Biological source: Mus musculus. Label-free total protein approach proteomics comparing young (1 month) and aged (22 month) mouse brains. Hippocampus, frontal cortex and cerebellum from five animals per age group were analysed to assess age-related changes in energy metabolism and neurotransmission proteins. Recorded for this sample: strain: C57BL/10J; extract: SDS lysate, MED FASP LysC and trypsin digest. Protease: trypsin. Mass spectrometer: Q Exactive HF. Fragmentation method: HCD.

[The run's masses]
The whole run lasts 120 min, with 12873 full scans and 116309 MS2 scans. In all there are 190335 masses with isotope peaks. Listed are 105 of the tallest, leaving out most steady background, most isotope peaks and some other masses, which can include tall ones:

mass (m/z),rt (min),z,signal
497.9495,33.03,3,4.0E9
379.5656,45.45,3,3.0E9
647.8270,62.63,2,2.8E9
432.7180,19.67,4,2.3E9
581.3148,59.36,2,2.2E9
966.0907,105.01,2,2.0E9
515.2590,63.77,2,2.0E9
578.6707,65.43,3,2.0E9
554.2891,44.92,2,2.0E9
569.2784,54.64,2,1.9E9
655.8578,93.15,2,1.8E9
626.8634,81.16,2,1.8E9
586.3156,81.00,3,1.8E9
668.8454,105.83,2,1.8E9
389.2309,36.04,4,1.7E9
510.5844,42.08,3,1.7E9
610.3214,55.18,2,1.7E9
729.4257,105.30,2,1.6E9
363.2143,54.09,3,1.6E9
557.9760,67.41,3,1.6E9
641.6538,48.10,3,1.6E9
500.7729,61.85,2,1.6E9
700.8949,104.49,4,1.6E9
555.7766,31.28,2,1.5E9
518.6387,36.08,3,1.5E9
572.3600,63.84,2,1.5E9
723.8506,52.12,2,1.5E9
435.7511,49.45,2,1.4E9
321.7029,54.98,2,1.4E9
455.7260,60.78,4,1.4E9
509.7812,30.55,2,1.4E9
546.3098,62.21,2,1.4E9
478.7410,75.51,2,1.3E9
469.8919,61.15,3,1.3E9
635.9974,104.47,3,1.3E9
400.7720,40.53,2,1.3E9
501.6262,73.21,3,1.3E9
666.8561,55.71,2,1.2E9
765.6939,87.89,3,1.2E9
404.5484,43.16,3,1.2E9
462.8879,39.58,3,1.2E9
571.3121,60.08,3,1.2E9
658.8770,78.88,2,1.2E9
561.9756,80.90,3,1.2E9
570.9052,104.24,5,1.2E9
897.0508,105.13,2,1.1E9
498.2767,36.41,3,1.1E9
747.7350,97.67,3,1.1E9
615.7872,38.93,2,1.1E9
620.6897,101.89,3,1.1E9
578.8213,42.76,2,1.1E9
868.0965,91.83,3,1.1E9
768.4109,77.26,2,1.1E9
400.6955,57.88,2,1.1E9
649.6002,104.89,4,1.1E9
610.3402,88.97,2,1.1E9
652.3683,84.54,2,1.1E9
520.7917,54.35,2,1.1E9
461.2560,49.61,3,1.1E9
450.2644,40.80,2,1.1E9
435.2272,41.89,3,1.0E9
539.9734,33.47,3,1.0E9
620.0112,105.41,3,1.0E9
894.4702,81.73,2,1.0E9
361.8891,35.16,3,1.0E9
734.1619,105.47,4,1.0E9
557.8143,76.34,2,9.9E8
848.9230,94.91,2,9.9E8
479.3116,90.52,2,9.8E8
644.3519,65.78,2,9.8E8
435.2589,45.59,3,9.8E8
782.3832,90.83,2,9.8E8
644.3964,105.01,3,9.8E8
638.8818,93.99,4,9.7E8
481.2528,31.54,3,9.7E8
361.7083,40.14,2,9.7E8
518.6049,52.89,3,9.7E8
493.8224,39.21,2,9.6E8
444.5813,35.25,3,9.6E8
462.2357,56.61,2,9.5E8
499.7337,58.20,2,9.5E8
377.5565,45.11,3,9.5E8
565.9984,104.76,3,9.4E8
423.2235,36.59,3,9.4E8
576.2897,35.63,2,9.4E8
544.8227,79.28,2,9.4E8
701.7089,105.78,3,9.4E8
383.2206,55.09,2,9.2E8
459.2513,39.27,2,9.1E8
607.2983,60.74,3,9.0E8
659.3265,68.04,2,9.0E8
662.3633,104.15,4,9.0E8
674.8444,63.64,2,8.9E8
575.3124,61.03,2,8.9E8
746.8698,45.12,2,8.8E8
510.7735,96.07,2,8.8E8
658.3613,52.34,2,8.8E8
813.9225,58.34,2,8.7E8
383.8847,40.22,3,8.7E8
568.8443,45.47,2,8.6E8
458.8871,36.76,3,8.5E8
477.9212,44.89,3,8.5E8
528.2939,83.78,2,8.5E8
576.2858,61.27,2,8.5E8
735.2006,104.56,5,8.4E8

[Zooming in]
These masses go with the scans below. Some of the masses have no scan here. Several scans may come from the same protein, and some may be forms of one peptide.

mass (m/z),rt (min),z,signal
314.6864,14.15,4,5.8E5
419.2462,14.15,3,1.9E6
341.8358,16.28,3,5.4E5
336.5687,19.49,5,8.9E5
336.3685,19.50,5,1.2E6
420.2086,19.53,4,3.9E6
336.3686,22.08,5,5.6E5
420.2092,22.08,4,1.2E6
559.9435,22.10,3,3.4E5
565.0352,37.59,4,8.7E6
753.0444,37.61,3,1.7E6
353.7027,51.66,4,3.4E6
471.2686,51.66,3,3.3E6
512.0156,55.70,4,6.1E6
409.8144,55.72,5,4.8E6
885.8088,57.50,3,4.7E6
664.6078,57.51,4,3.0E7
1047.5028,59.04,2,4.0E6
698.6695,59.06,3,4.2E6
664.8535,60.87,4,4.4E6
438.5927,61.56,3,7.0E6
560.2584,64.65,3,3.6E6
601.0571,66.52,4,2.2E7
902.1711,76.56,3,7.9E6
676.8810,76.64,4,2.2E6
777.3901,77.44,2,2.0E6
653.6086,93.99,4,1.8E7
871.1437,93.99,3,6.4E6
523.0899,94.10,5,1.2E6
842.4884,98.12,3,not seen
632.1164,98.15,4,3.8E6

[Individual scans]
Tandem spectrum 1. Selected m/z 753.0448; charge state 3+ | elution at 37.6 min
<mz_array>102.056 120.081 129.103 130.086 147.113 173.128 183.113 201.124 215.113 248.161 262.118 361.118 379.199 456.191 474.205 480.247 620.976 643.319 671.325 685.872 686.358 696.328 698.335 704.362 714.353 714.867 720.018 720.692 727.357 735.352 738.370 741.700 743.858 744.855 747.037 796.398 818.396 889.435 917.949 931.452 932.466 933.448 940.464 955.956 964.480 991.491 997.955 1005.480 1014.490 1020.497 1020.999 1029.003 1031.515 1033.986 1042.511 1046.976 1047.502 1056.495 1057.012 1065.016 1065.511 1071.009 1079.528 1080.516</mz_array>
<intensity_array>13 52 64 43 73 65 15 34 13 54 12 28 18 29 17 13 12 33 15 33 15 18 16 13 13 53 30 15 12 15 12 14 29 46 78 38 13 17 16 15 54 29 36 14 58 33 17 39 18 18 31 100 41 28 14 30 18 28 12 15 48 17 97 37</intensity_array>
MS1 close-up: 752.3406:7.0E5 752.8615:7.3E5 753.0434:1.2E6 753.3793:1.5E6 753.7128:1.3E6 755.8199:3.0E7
Likeliest peptide: VTEGQQERLERQHWTMTK
Match confidence: 99%
Next best: none in contention
Assigned peaks: 102.056 imm. E | 129.103 y1-H2O | 130.086 y1-NH3 | 147.113 y1 | 173.128 a2 | 183.113 b2-H2O | 201.124 b2 | 248.161 y2 | 379.199 y3 | 480.247 y4 | 643.319 y15^3 | 720.018 y17^3 | 747.037 p-H2O^3 | 796.398 b13^2 | 889.435 b14^2 | 931.452 y7 | 955.956 y15-NH3^2 | 964.480 y15^2 | 1005.480 b16^2 | 1020.497 y16-NH3^2 | 1020.999 y16-NH3^2 isotope | 1029.003 y16^2 | 1047.502 b17-NH3^2 | 1071.009 y17-NH3^2 | 1079.528 y17^2

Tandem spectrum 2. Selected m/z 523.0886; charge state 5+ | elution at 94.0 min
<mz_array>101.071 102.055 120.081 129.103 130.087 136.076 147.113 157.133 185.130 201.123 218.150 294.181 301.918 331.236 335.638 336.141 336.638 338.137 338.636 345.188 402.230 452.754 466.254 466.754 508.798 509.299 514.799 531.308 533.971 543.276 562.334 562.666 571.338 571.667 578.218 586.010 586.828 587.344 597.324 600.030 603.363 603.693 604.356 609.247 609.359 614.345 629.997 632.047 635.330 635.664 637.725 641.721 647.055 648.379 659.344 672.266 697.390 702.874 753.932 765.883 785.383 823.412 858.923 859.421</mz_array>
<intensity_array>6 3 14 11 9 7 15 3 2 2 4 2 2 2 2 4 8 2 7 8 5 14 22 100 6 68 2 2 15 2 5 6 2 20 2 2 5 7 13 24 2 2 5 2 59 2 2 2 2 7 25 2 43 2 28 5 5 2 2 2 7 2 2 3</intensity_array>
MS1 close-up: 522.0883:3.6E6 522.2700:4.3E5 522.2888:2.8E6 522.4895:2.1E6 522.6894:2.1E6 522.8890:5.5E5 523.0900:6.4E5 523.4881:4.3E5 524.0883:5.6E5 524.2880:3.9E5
Likeliest peptide: VPRVSLERLDLDLTSDSQPPVFK
Match confidence: 60%
Next best: none in contention
Assigned peaks: 101.071 imm. Q | 102.055 imm. E | 120.081 imm. F | 129.103 y1-H2O | 130.087 y1-NH3 | 147.113 y1 | 294.181 y2 | 587.344 y5 | 697.390 b12^2 | 753.932 b13^2

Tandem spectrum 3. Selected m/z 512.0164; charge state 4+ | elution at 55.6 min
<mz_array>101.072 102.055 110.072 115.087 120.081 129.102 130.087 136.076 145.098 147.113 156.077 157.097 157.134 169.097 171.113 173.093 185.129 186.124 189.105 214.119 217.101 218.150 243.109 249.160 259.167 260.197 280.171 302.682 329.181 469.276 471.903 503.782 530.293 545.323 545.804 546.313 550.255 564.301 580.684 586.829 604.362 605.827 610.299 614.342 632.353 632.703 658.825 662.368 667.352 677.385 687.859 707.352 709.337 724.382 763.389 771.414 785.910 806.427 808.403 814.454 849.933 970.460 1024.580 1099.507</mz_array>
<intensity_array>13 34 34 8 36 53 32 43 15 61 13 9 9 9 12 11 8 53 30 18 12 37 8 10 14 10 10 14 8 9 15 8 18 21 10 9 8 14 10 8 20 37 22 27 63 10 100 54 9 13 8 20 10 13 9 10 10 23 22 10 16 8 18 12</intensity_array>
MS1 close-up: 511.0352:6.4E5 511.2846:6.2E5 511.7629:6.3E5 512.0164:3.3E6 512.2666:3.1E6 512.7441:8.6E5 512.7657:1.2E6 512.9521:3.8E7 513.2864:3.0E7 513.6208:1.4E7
Likeliest peptide: AIRGFSPPHRICSFEEAK
Match confidence: 90%
Next best: none in contention
Assigned peaks: 102.055 imm. E | 110.072 imm. H | 120.081 imm. F | 129.102 y1-H2O | 130.087 y1-NH3 | 147.113 y1 | 157.134 a2 | 185.129 b2 | 218.150 y2 | 329.181 y3-H2O | 471.903 y12^3 | 545.323 b5 | 610.299 y10^2 | 614.342 b6-H2O | 632.353 b6 | 658.825 y11^2 | 707.352 y12^2 | 849.933 b15^2

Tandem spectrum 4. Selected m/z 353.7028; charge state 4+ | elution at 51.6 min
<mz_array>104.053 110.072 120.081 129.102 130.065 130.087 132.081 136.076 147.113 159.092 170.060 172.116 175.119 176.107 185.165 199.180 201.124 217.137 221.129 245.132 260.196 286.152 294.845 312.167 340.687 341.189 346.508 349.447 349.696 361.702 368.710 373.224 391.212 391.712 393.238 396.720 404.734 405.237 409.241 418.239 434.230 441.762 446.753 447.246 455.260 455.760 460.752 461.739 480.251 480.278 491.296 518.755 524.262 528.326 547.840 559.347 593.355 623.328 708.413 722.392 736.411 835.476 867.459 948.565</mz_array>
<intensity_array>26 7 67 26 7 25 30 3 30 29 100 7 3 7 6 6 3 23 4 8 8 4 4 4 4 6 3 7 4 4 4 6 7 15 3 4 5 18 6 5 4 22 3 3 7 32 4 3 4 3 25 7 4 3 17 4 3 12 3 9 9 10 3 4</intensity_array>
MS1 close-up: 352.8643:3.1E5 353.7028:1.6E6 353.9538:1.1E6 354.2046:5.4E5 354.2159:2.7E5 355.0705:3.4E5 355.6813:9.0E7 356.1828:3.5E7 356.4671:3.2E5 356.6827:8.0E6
Likeliest peptide: WMLVHRTEVIK
Match confidence: 95%
Next best: none in contention
Assigned peaks: 104.053 imm. M | 110.072 imm. H | 129.102 y1-H2O | 130.087 y1-NH3 | 147.113 y1 | 159.092 imm. W | 260.196 y2 | 294.845 y7^3 | 349.447 p-NH3^4 | 349.696 p-NH3^4 isotope | 393.238 int VHR | 409.241 y10^3 | 441.762 y7^2 | 491.296 y8^2 | 518.755 b8-NH3^2 | 524.262 int HRTE | 547.840 y9^2

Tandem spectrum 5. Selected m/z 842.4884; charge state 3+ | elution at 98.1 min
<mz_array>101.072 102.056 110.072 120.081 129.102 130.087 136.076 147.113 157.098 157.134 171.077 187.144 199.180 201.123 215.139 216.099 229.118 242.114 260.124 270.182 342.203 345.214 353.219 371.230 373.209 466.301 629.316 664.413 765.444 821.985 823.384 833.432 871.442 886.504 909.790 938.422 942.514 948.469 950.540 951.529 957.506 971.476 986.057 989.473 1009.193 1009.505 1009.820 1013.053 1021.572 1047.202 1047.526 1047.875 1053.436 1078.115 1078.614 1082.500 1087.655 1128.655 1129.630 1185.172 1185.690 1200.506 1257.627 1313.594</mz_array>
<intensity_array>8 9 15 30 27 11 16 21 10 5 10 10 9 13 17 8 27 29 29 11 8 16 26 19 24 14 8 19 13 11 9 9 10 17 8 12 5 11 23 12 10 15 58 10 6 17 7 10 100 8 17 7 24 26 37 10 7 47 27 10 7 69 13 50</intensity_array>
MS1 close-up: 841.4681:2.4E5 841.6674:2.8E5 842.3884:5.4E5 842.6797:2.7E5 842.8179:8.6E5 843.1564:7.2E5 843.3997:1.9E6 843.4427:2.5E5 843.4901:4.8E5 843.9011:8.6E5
Likeliest peptide: GVITIAAQELSDNRVITLSLAGRK
Match confidence: 90%
Next best: none in contention
Assigned peaks: 101.072 imm. Q | 102.056 imm. E | 129.102 a2 | 130.087 y1-NH3 | 147.113 y1 | 157.098 b2 | 187.144 int IT-CO | 201.123 int LS | 215.139 int IT | 270.182 b3 | 353.219 b4-H2O | 371.230 b4 | 466.301 b5-H2O | 664.413 y12^2 | 765.444 y14^2 | 821.985 y15^2 | 886.504 y16^2 | 950.540 y17^2 | 986.057 y18^2 | 1013.053 y19-NH3^2 | 1021.572 y19^2 | 1078.115 y20^2 | 1078.614 y20^2 isotope | 1185.172 y22^2

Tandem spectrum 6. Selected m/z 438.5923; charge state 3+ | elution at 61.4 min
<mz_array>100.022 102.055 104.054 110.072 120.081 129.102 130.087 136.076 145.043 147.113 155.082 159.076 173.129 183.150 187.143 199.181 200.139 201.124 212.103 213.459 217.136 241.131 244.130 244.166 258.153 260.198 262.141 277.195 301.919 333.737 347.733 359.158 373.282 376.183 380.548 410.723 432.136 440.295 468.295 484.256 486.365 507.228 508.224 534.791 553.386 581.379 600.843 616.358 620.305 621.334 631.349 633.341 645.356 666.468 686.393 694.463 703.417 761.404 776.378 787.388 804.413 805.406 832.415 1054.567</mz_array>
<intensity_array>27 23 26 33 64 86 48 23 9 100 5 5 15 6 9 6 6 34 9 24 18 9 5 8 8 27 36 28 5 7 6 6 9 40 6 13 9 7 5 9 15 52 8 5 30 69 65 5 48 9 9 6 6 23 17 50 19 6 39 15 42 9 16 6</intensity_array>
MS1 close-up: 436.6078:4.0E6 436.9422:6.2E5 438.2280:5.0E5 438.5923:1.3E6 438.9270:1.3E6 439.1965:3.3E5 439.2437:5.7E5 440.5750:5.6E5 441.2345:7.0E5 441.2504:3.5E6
Likeliest peptide: ITRPLLLMNDK
Match confidence: 99%
Next best: none in contention
Assigned peaks: 104.054 imm. M | 129.102 y1-H2O | 130.087 y1-NH3 | 147.113 y1 | 187.143 a2 | 244.130 y2-H2O | 262.141 y2 | 347.733 b6^2 | 359.158 y3-NH3 | 376.183 y3 | 468.295 b4 | 507.228 y4 | 553.386 a5 | 581.379 b5 | 600.843 y10^2 | 620.305 y5 | 666.468 a6 | 694.463 b6

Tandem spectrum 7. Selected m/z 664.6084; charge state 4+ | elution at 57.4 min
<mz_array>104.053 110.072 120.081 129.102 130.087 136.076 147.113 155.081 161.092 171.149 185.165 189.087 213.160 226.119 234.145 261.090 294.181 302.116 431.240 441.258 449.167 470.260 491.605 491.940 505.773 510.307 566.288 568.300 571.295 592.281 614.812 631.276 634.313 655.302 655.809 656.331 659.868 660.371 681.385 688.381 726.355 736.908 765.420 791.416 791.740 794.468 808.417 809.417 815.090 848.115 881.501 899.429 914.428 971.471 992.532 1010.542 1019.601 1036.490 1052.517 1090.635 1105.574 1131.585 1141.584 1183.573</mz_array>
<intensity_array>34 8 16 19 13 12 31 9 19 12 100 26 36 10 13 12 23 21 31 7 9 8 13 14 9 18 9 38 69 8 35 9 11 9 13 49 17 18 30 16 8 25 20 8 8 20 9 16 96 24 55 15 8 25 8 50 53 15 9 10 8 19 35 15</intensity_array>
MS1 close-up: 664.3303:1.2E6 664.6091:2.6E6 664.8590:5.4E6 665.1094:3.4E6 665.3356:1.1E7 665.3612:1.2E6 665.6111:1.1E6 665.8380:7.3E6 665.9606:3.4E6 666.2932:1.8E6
Likeliest peptide: IVAERPGTNSTGPGPMAPPRAPGPLSK
Match confidence: 90%
Next best: none in contention
Assigned peaks: 104.053 imm. M | 129.102 y1-H2O | 130.087 y1-NH3 | 147.113 y1 | 185.165 a2 | 213.160 b2 | 226.119 int APG | 234.145 y2 | 491.605 y15^3 | 491.940 y15^3 isotope | 510.307 y10^2 | 659.868 y13^2 | 660.371 y13^2 isotope | 688.381 y14^2 | 736.908 y15^2 | 765.420 y16^2 | 791.416 y24^3 | 815.090 y25^3 | 848.115 y26^3 | 1019.601 y10 | 1090.635 y11

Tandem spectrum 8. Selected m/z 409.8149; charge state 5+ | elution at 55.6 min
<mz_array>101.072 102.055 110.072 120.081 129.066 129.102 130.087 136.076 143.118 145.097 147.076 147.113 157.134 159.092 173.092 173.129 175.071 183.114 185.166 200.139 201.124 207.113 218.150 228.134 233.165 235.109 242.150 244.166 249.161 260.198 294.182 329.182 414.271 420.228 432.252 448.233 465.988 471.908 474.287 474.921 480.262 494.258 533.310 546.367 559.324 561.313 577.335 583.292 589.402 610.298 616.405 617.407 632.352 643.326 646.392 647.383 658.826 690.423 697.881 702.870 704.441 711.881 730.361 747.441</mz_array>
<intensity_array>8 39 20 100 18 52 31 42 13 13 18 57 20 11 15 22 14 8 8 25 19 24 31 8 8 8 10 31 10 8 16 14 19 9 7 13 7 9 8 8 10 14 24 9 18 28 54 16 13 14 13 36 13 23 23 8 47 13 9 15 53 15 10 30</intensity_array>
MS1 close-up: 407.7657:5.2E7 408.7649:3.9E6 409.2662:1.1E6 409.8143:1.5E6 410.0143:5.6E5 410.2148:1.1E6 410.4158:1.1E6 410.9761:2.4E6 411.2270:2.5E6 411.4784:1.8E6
The same neutral mass as scan 3, at another charge and at about the same time. The peaks in common include that scan's b6, y1, y2, y10^2, y11^2 and y12^3.
Likeliest peptide: AIRGFSPPHRICSFEEAK
Match confidence: 90%
Next best: none in contention
Assigned peaks: 102.055 imm. E | 110.072 imm. H | 120.081 imm. F | 129.102 y1-H2O | 130.087 y1-NH3 | 147.113 y1 | 157.134 a2 | 200.139 y2-H2O | 201.124 y2-NH3 | 218.150 y2 | 329.182 y3-H2O | 448.233 int RGFS | 471.908 y12^3 | 474.921 b13^3 | 610.298 y10^2 | 632.352 b6 | 658.826 y11^2 | 702.870 b13-H2O^2 | 711.881 b13^2
Probably co-isolated: AGLYGLPK, 2+, precursor 409.74. Ions: 129.066 b2 | 242.150 b3 | 244.166 y2 | 414.271 y4 | 577.335 y5 | 690.423 y6 | 747.441 y7

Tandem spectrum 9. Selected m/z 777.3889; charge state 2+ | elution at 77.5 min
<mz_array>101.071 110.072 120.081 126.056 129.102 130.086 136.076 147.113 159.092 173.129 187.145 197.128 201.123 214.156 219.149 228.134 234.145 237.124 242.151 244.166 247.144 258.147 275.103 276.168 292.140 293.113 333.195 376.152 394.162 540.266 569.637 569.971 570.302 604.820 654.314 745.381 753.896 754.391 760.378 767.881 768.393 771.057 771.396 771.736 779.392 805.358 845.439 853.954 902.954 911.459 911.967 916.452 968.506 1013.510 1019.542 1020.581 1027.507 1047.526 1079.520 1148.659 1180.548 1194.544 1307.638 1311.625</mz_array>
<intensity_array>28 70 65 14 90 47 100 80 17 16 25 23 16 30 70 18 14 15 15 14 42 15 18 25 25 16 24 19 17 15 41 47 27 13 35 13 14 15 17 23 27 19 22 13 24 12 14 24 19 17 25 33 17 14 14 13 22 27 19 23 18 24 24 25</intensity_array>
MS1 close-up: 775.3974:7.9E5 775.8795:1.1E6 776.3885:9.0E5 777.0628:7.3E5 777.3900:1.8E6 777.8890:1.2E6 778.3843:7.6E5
Likeliest peptide: FVLDYHFEEVQK
Match confidence: 99%
Next best: none in contention
Assigned peaks: 101.071 imm. Q | 110.072 imm. H | 120.081 imm. F | 129.102 y1-H2O | 130.086 y1-NH3 | 136.076 imm. Y | 147.113 y1 | 219.149 a2 | 228.134 int VQ | 247.144 b2 | 258.147 y2-NH3 | 540.266 y8^2 | 654.314 y10^2 | 768.393 p-H2O^2 | 779.392 y6 | 916.452 y7 | 1079.520 y8 | 1180.548 b9 | 1194.544 y9 | 1307.638 y10

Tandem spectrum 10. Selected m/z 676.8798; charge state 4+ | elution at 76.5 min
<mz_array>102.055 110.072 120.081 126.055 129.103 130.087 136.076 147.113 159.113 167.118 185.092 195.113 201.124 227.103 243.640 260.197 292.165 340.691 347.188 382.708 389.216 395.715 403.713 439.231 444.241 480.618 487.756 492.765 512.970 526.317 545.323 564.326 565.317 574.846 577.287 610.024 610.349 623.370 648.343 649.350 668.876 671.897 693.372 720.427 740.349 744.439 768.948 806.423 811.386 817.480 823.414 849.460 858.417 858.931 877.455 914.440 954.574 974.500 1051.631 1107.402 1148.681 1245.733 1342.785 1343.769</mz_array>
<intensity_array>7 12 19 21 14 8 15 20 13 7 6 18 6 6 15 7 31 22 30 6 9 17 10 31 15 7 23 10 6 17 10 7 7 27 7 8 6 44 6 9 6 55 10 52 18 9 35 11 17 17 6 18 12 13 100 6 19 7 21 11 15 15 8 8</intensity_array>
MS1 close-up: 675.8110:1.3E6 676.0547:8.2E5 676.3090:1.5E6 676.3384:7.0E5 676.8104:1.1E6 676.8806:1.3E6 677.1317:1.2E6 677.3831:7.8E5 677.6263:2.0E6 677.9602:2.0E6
Likeliest peptide: [Acetyl]-AAPEPARAAPPPPPPPPPPLGADRVVK
Match confidence: 99%
Next best: none in contention
Assigned peaks: 102.055 imm. E | 129.103 y1-H2O | 130.087 y1-NH3 | 147.113 y1 | 167.118 int PP-CO | 185.092 b2 | 195.113 int PP | 227.103 int PE | 292.165 int PPP | 403.713 b8^2 | 439.231 b9^2 | 480.618 y14^3 | 487.756 b10^2 | 512.970 y15^3 | 526.317 y10^2 | 545.323 y16^3 | 564.326 int PARAAP | 574.846 y11^2 | 610.024 y18^3 | 623.370 y12^2 | 671.897 y13^2 | 720.427 y14^2 | 744.439 y7 | 768.948 y15^2 | 806.423 b8 | 817.480 y16^2 | 849.460 a9 | 877.455 b9 | 954.574 y9 | 974.500 b10 | 1051.631 y10 | 1148.681 y11 | 1245.733 y12 | 1342.785 y13
Probably co-isolated: MQMLEDEDDLAYAETEK, 3+, precursor 677.62. Ions: 577.287 y5 | 740.349 y6 | 811.386 y7 | 1107.402 b9

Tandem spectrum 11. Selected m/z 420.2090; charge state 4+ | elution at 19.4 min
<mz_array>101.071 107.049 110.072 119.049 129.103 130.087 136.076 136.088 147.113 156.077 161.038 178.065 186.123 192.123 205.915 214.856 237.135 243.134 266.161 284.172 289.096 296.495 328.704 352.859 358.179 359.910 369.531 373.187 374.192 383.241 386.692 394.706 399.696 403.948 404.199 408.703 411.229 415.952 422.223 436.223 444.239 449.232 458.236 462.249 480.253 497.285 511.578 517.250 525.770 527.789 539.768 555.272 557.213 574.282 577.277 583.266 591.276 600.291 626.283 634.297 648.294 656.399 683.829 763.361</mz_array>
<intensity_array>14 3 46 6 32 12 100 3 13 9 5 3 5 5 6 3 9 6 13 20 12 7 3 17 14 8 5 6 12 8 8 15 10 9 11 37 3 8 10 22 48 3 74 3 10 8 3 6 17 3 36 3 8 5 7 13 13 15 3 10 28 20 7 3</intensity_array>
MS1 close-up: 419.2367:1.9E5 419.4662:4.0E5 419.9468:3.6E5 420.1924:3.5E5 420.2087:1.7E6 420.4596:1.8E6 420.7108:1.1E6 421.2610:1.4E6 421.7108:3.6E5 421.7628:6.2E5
Likeliest peptide: TRDGERTVYCNVHK
Match confidence: 99%
Next best: none in contention
Assigned peaks: 110.072 imm. H | 129.103 y1-H2O | 130.087 y1-NH3 | 136.076 imm. Y | 147.113 y1 | 192.123 y3^2 | 237.135 int VH | 266.161 y2-H2O | 284.172 y2 | 358.179 b6^2 | 373.187 b3 | 383.241 y3 | 399.696 b7-H2O^2 | 408.703 b7^2 | 415.952 p-NH3^4 | 449.232 b8-H2O^2 | 458.236 b8^2 | 480.253 y4-NH3 | 497.285 y4 | 539.768 b9^2 | 583.266 y5-NH3 | 591.276 b10^2 | 600.291 y5 | 648.294 b11^2 | 763.361 y6

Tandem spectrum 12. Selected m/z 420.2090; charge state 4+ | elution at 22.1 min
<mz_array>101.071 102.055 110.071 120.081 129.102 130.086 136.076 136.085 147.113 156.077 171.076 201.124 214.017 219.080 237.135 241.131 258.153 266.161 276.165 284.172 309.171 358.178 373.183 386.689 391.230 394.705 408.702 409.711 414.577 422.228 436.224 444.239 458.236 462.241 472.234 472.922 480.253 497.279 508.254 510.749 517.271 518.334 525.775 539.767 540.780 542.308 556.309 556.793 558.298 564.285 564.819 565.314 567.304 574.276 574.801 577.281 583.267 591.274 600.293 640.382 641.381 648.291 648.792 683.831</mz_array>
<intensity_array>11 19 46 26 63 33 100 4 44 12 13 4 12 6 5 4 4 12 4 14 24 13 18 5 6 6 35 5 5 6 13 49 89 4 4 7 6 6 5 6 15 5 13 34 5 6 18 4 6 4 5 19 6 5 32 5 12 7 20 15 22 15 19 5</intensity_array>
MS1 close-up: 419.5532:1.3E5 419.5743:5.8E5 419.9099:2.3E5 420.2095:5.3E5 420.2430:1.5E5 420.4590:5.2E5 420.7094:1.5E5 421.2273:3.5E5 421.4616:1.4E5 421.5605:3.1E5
Same precursor as scan 11, but 3 min later. The peaks in common include that scan's b8^2, b9^2, b10^2, b11^2, y1, y2, y4 and y5.
Likeliest peptide: TRDGERTVYCNVHK
Match confidence: 99%
Next best: none in contention
Assigned peaks: 102.055 imm. E | 110.071 imm. H | 129.102 y1-H2O | 130.086 y1-NH3 | 136.076 imm. Y | 147.113 y1 | 201.124 int TV | 237.135 int VH | 241.131 b2-NH3 | 266.161 y2-H2O | 284.172 y2 | 358.178 b6^2 | 373.183 b3 | 408.702 b7^2 | 458.236 b8^2 | 480.253 y4-NH3 | 497.279 y4 | 539.767 b9^2 | 583.267 y5-NH3 | 591.274 b10^2 | 600.293 y5 | 648.291 b11^2 | 648.792 b11^2 isotope

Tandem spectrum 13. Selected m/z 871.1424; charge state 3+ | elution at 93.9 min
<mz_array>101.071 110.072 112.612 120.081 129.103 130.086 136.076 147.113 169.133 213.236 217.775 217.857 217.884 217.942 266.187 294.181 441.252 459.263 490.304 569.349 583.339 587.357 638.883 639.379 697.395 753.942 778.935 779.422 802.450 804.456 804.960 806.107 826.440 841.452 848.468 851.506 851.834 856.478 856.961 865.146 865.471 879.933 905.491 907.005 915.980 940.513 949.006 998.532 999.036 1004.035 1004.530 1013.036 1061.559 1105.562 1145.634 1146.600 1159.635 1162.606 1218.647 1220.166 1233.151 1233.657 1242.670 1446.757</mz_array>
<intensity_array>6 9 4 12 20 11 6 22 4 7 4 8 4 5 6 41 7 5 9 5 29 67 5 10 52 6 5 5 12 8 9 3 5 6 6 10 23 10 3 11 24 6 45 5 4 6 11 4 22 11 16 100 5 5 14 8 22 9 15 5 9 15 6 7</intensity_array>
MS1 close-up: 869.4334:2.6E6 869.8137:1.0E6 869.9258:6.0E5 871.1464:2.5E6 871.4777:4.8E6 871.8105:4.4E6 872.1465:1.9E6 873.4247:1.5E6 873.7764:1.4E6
Likeliest peptide: VPRVSLERLDLDLTSDSQPPVFK
Match confidence: 99%
Next best: none in contention
Assigned peaks: 101.071 imm. Q | 120.081 imm. F | 129.103 y1-H2O | 130.086 y1-NH3 | 147.113 y1 | 169.133 a2 | 294.181 y2 | 441.252 int PPVF | 490.304 y4 | 583.339 b10^2 | 587.357 y5 | 697.395 b12^2 | 753.942 b13^2 | 802.450 y7 | 804.456 b14^2 | 804.960 b14^2 isotope | 865.146 p-H2O^3 | 865.471 p-NH3^3 | 905.491 b16^2 | 915.980 y16^2 | 949.006 b17^2 | 1004.035 b18-H2O^2 | 1004.530 b18-NH3^2 | 1013.036 b18^2 | 1061.559 b19^2 | 1105.562 y10 | 1159.635 b21^2 | 1218.647 y11 | 1233.151 b22^2 | 1233.657 b22^2 isotope | 1446.757 y13

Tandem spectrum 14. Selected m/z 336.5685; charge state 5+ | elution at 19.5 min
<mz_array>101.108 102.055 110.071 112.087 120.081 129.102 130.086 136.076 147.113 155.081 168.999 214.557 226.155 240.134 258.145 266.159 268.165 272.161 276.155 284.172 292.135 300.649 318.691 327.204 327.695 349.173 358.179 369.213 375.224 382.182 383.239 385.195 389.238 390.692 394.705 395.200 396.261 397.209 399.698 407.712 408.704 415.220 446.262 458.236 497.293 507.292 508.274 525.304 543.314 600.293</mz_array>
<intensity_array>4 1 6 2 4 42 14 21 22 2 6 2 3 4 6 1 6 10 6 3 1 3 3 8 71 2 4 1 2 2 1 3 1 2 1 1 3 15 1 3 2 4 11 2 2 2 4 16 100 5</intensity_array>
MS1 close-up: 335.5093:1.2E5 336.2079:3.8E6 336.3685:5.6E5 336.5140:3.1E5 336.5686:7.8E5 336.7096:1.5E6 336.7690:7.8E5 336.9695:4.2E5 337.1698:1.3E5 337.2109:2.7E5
Likeliest peptide: TRDGERTVYCNVHK picked at isotope +1
Match confidence: 99%
Next best: none in contention
Assigned peaks: 101.108 imm. K | 102.055 imm. E | 110.071 imm. H | 112.087 imm. R-NH3 | 129.102 y1-H2O | 130.086 y1-NH3 | 136.076 imm. Y | 147.113 y1 | 266.159 y2-H2O | 284.172 y2 | 292.135 y5-NH3^2 | 300.649 y5^2 | 349.173 b6-H2O^2 | 358.179 b6^2 | 382.182 y6^2 | 383.239 y3 | 399.698 b7-H2O^2 | 408.704 b7^2 | 458.236 b8^2 | 600.293 y5

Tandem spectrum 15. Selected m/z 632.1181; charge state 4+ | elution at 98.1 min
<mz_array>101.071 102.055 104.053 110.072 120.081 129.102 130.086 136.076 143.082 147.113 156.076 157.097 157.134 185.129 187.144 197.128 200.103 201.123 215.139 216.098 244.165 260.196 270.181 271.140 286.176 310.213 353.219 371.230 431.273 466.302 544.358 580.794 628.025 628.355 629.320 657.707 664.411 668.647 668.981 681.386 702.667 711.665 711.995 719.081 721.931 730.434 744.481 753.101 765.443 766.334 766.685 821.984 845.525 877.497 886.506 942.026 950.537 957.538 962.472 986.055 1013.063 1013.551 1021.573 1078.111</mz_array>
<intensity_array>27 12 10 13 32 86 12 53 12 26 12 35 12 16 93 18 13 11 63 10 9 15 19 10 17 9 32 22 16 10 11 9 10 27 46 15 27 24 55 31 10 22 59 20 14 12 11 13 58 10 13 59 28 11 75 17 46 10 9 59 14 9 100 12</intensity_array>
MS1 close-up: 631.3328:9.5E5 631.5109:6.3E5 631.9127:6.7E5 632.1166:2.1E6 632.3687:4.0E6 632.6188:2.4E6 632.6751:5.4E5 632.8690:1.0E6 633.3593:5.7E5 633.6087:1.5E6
Same neutral mass as scan 5, in a different charge state and at about the same time. Recurring here: that scan's y12^2, y14^2, y15^2, y16^2, y17^2, y18^2, y19^2 and y20^2.
Likeliest peptide: GVITIAAQELSDNRVITLSLAGRK
Match confidence: 99%
Next best: none in contention
Assigned peaks: 101.071 imm. Q | 102.055 imm. E | 129.102 a2 | 130.086 y1-NH3 | 143.082 int AA | 147.113 y1 | 157.097 b2 | 157.134 int IA-CO | 185.129 int IA | 187.144 int IT-CO | 197.128 int IT-H2O | 200.103 int AQ | 201.123 int LS | 215.139 int IT | 270.181 b3 | 271.140 int AAQ | 286.176 int TIA | 353.219 b4-H2O | 371.230 b4 | 431.273 y4 | 466.302 b5-H2O | 544.358 y5 | 657.707 y18^3 | 664.411 y12^2 | 681.386 y19^3 | 719.081 y20^3 | 721.931 y13^2 | 744.481 y7 | 765.443 y14^2 | 821.984 y15^2 | 845.525 y8 | 877.497 y16-H2O^2 | 886.506 y16^2 | 942.026 y17-NH3^2 | 950.537 y17^2 | 986.055 y18^2 | 1013.063 y19-NH3^2 | 1021.573 y19^2 | 1078.111 y20^2

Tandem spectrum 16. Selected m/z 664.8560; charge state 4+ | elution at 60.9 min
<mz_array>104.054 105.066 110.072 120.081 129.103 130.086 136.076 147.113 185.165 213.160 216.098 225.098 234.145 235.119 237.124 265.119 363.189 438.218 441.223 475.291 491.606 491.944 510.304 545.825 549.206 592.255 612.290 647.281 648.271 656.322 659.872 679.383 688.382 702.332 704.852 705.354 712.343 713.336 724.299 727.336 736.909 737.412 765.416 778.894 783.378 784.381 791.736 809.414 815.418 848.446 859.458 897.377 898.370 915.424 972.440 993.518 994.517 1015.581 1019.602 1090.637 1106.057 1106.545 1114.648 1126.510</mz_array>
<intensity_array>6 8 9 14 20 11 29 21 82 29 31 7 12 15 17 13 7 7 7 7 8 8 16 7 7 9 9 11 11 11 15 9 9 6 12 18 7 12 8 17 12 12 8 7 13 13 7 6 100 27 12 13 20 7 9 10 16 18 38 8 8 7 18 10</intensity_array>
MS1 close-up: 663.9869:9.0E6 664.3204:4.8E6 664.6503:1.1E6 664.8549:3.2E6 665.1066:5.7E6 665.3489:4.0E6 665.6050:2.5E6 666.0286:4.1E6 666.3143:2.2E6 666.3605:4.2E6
Likeliest peptide: IVAERPGTN[Deamidated]STGPGPMAPPRAPGPLSK
Match confidence: 50%
Next best: IVAERPGTNSTGPGPMAPPRAPGPLSK picked at isotope +1 45%
Assigned peaks for the leading candidate: 104.054 imm. M | 129.103 y1-H2O | 130.086 y1-NH3 | 147.113 y1 | 185.165 a2 | 213.160 b2 | 234.145 y2 | 491.606 y15^3 | 491.944 y15^3 isotope | 510.304 y10^2 | 545.825 y11^2 | 659.872 y13^2 | 679.383 y14-H2O^2 | 688.382 y14^2 | 736.909 y15^2 | 737.412 y15^2 isotope | 765.416 y16^2 | 791.736 y24^3 | 815.418 y25^3 | 848.446 y26^3 | 859.458 y18^2 | 994.517 b20^2 | 1019.602 y10 | 1090.637 y11

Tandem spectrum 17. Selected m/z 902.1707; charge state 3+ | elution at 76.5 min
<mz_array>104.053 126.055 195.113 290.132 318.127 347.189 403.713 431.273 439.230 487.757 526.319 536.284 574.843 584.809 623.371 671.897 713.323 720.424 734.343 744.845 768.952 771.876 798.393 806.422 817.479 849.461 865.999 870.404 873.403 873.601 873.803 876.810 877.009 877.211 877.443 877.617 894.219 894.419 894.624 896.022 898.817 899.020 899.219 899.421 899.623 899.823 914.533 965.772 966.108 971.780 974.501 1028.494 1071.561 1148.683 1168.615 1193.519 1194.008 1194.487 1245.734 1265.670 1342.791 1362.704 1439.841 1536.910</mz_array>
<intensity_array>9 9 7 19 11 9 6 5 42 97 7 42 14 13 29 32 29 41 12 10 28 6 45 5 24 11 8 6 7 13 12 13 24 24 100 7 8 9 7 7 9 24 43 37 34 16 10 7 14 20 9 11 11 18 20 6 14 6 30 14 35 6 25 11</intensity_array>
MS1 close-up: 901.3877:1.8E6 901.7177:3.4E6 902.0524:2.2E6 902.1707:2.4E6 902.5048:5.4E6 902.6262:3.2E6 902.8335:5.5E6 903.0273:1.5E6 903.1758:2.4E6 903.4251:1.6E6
Same neutral mass as scan 10, in a different charge state and at about the same time. The peaks in common include that scan's y11^2, y12, y12^2, y13, y13^2, y14^2, y15^2 and y16^2.
Likeliest peptide: [Acetyl]-AAPEPARAAPPPPPPPPPPLGADRVVK
Match confidence: 90%
Next best: none in contention
Assigned peaks: 195.113 int PP | 403.713 b8^2 | 439.230 b9^2 | 487.757 b10^2 | 526.319 y10^2 | 536.284 b11^2 | 574.843 y11^2 | 584.809 b12^2 | 623.371 y12^2 | 671.897 y13^2 | 720.424 y14^2 | 768.952 y15^2 | 806.422 b8 | 817.479 y16^2 | 865.999 y17^2 | 914.533 y18^2 | 974.501 b10 | 1071.561 b11 | 1148.683 y11 | 1168.615 b12 | 1245.734 y12 | 1265.670 b13 | 1342.791 y13 | 1362.704 b14 | 1439.841 y14 | 1536.910 y15

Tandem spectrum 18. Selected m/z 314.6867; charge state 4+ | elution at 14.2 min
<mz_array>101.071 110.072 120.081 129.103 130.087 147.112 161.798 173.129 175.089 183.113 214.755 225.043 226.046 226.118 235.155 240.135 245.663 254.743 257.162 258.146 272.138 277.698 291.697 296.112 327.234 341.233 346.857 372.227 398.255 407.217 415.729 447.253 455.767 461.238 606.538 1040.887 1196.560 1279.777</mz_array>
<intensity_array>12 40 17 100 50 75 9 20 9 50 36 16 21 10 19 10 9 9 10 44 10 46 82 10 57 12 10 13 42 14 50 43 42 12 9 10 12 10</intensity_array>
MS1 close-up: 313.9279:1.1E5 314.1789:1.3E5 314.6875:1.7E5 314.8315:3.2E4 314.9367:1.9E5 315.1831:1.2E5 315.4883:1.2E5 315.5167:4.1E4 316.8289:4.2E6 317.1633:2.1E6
Likeliest peptide: RGRVLVNDAQK
Match confidence: 99%
Next best: none in contention
Assigned peaks: 101.071 imm. Q | 129.103 y1-H2O | 130.087 y1-NH3 | 147.112 y1 | 235.155 b4^2 | 257.162 y2-H2O | 258.146 y2-NH3 | 291.697 b5^2 | 341.233 b6^2 | 398.255 b7^2 | 447.253 b8-NH3^2 | 455.767 b8^2 | 461.238 y4

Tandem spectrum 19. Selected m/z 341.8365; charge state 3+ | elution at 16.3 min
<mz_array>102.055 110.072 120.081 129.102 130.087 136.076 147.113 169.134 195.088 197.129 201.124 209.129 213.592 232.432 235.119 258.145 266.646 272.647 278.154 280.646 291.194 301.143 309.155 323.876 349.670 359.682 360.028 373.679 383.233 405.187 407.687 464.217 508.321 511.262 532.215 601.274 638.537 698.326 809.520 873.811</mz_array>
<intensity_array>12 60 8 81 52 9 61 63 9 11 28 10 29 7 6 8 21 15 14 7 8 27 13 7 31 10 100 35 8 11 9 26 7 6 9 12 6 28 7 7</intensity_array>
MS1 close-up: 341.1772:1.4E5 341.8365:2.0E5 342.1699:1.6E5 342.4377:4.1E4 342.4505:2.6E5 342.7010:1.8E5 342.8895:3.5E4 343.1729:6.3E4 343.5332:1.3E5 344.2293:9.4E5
Likeliest peptide: PVEPHGEMK
Match confidence: 99%
Next best: none in contention
Assigned peaks: 102.055 imm. E | 110.072 imm. H | 129.102 y1-H2O | 130.087 y1-NH3 | 147.113 y1 | 169.134 a2 | 195.088 int HG | 197.129 b2 | 235.119 int PH | 278.154 y2 | 280.646 b5^2 | 301.143 y5^2 | 309.155 b6^2 | 349.670 y6^2 | 373.679 b7^2 | 405.187 y7-H2O^2 | 464.217 y4 | 601.274 y5 | 698.326 y6

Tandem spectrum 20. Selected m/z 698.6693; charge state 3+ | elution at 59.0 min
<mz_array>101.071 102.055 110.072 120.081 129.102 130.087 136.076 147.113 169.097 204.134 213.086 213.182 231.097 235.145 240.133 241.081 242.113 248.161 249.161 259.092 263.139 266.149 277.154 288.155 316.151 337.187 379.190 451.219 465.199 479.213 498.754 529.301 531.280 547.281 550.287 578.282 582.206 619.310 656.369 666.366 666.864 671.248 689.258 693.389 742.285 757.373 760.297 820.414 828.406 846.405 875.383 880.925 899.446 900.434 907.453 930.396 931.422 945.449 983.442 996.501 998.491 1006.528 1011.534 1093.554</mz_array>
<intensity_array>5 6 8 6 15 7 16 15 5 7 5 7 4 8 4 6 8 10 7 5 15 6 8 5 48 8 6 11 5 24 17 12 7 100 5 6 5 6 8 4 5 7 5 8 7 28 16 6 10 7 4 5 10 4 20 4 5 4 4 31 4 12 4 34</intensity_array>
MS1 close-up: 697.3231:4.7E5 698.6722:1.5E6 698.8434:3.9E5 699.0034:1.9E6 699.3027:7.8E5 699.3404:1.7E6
Likeliest peptide: EEETEAAIGAPPAAPEGPETK
Match confidence: 99%
Next best: none in contention
Assigned peaks: 102.055 a1 | 129.102 y1-H2O | 130.087 y1-NH3 | 147.113 y1 | 169.097 int AP | 231.097 a2 | 240.133 int PAA | 241.081 b2-H2O | 248.161 y2 | 259.092 b2 | 266.149 int APP | 337.187 int APPA | 379.190 y7^2 | 498.754 y10^2 | 531.280 y5 | 547.281 y11^2 | 671.248 b6-H2O | 689.258 b6 | 742.285 b7-H2O | 757.373 y7 | 760.297 b7 | 828.406 y8 | 899.446 y9 | 930.396 b9 | 983.442 b10-H2O | 996.501 y10 | 1093.554 y11

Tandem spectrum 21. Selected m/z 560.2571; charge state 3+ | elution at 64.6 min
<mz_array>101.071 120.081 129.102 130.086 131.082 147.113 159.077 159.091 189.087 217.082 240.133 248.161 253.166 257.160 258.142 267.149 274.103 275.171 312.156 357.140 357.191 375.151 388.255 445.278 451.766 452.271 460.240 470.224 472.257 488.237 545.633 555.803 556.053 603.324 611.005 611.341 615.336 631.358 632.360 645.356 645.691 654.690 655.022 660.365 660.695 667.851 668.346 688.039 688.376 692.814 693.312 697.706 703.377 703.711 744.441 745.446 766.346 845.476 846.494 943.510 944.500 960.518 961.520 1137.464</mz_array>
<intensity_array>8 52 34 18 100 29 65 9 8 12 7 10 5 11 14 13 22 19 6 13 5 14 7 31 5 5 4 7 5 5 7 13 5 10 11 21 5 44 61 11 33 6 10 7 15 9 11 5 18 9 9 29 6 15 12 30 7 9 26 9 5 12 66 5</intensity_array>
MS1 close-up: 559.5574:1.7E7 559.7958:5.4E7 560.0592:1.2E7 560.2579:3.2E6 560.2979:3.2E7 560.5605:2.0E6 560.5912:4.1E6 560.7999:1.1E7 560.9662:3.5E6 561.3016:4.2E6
Likeliest peptide: FFETRMNDAFGDTK
Match confidence: 90%
Next best: none in contention
Assigned peaks: 120.081 imm. F | 129.102 y1-H2O | 130.086 y1-NH3 | 147.113 y1 | 248.161 y2 | 267.149 a2 | 692.814 y12^2 | 693.312 y12^2 isotope | 766.346 y13^2
Probably co-isolated: SADTLWGIQK, 2+, precursor 559.80. Ions: 159.077 b2 | 274.103 b3 | 275.171 y2 | 375.151 b4 | 388.255 y3 | 445.278 y4 | 488.237 b5 | 631.358 y5 | 744.441 y6 | 960.518 y8

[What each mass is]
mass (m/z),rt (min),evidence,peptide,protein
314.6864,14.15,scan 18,RGRVLVNDAQK,Trim28
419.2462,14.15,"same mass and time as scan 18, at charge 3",RGRVLVNDAQK,Trim28
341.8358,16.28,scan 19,PVEPHGEMK,Trim28
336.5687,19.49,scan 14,TRDGERTVYCNVHK picked at isotope +1,Trim28
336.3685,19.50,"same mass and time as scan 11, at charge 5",TRDGERTVYCNVHK,Trim28
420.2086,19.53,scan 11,TRDGERTVYCNVHK,Trim28
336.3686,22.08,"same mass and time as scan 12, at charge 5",TRDGERTVYCNVHK,Trim28
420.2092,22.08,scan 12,TRDGERTVYCNVHK,Trim28
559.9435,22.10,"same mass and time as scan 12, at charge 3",TRDGERTVYCNVHK,Trim28
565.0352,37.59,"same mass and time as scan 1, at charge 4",VTEGQQERLERQHWTMTK,Trim28
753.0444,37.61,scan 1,VTEGQQERLERQHWTMTK,Trim28
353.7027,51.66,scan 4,WMLVHRTEVIK,Cpne2
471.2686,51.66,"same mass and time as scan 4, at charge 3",WMLVHRTEVIK,Cpne2
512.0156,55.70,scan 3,AIRGFSPPHRICSFEEAK,Ppp3cb
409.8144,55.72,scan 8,AIRGFSPPHRICSFEEAK,Ppp3cb
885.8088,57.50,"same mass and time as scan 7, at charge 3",IVAERPGTNSTGPGPMAPPRAPGPLSK,Trim28
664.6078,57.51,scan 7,IVAERPGTNSTGPGPMAPPRAPGPLSK,Trim28
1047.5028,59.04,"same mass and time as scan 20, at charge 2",EEETEAAIGAPPAAPEGPETK,Trim28
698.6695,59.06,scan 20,EEETEAAIGAPPAAPEGPETK,Trim28
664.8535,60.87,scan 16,IVAERPGTN[Deamidated]STGPGPMAPPRAPGPLSK (uncertain),Trim28
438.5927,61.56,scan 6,ITRPLLLMNDK,Cpne2
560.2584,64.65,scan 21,FFETRMNDAFGDTK,Trim28
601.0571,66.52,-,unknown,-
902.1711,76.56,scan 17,[Acetyl]-AAPEPARAAPPPPPPPPPPLGADRVVK,Ppp3cb
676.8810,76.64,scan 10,[Acetyl]-AAPEPARAAPPPPPPPPPPLGADRVVK,Ppp3cb
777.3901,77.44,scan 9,FVLDYHFEEVQK,Cpne2
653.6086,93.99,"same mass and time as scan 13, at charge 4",VPRVSLERLDLDLTSDSQPPVFK,Trim28
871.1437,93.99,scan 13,VPRVSLERLDLDLTSDSQPPVFK,Trim28
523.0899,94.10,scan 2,VPRVSLERLDLDLTSDSQPPVFK (uncertain),"Trim28, if the peptide is right"
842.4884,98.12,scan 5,GVITIAAQELSDNRVITLSLAGRK,Cpne2
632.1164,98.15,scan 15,GVITIAAQELSDNRVITLSLAGRK,Cpne2

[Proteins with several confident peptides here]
- Scans 1, 7, 11, 12, 13, 14, 16, 18, 19, 20 and 21: 8 peptides of Transcription intermediary factor 1-beta (Trim28, Q62318). These scans cover residues 201-214, 310-338, 383-391, 409-435, 485-507, 555-575 and 791-804 of its 834 residues. Scan 2 may belong here too.
- Scans 3, 8, 10 and 17: 2 peptides of Serine/threonine-protein phosphatase 2B catalytic subunit beta isoform (Ppp3cb, P48453). These scans cover residues 2-28 and 467-484 of its 525 residues.
- Scans 4, 5, 6, 9 and 15: 4 peptides of Copine-2 (Cpne2, P59108). These scans cover residues 79-90, 127-137, 142-165 and 190-200 of its 548 residues.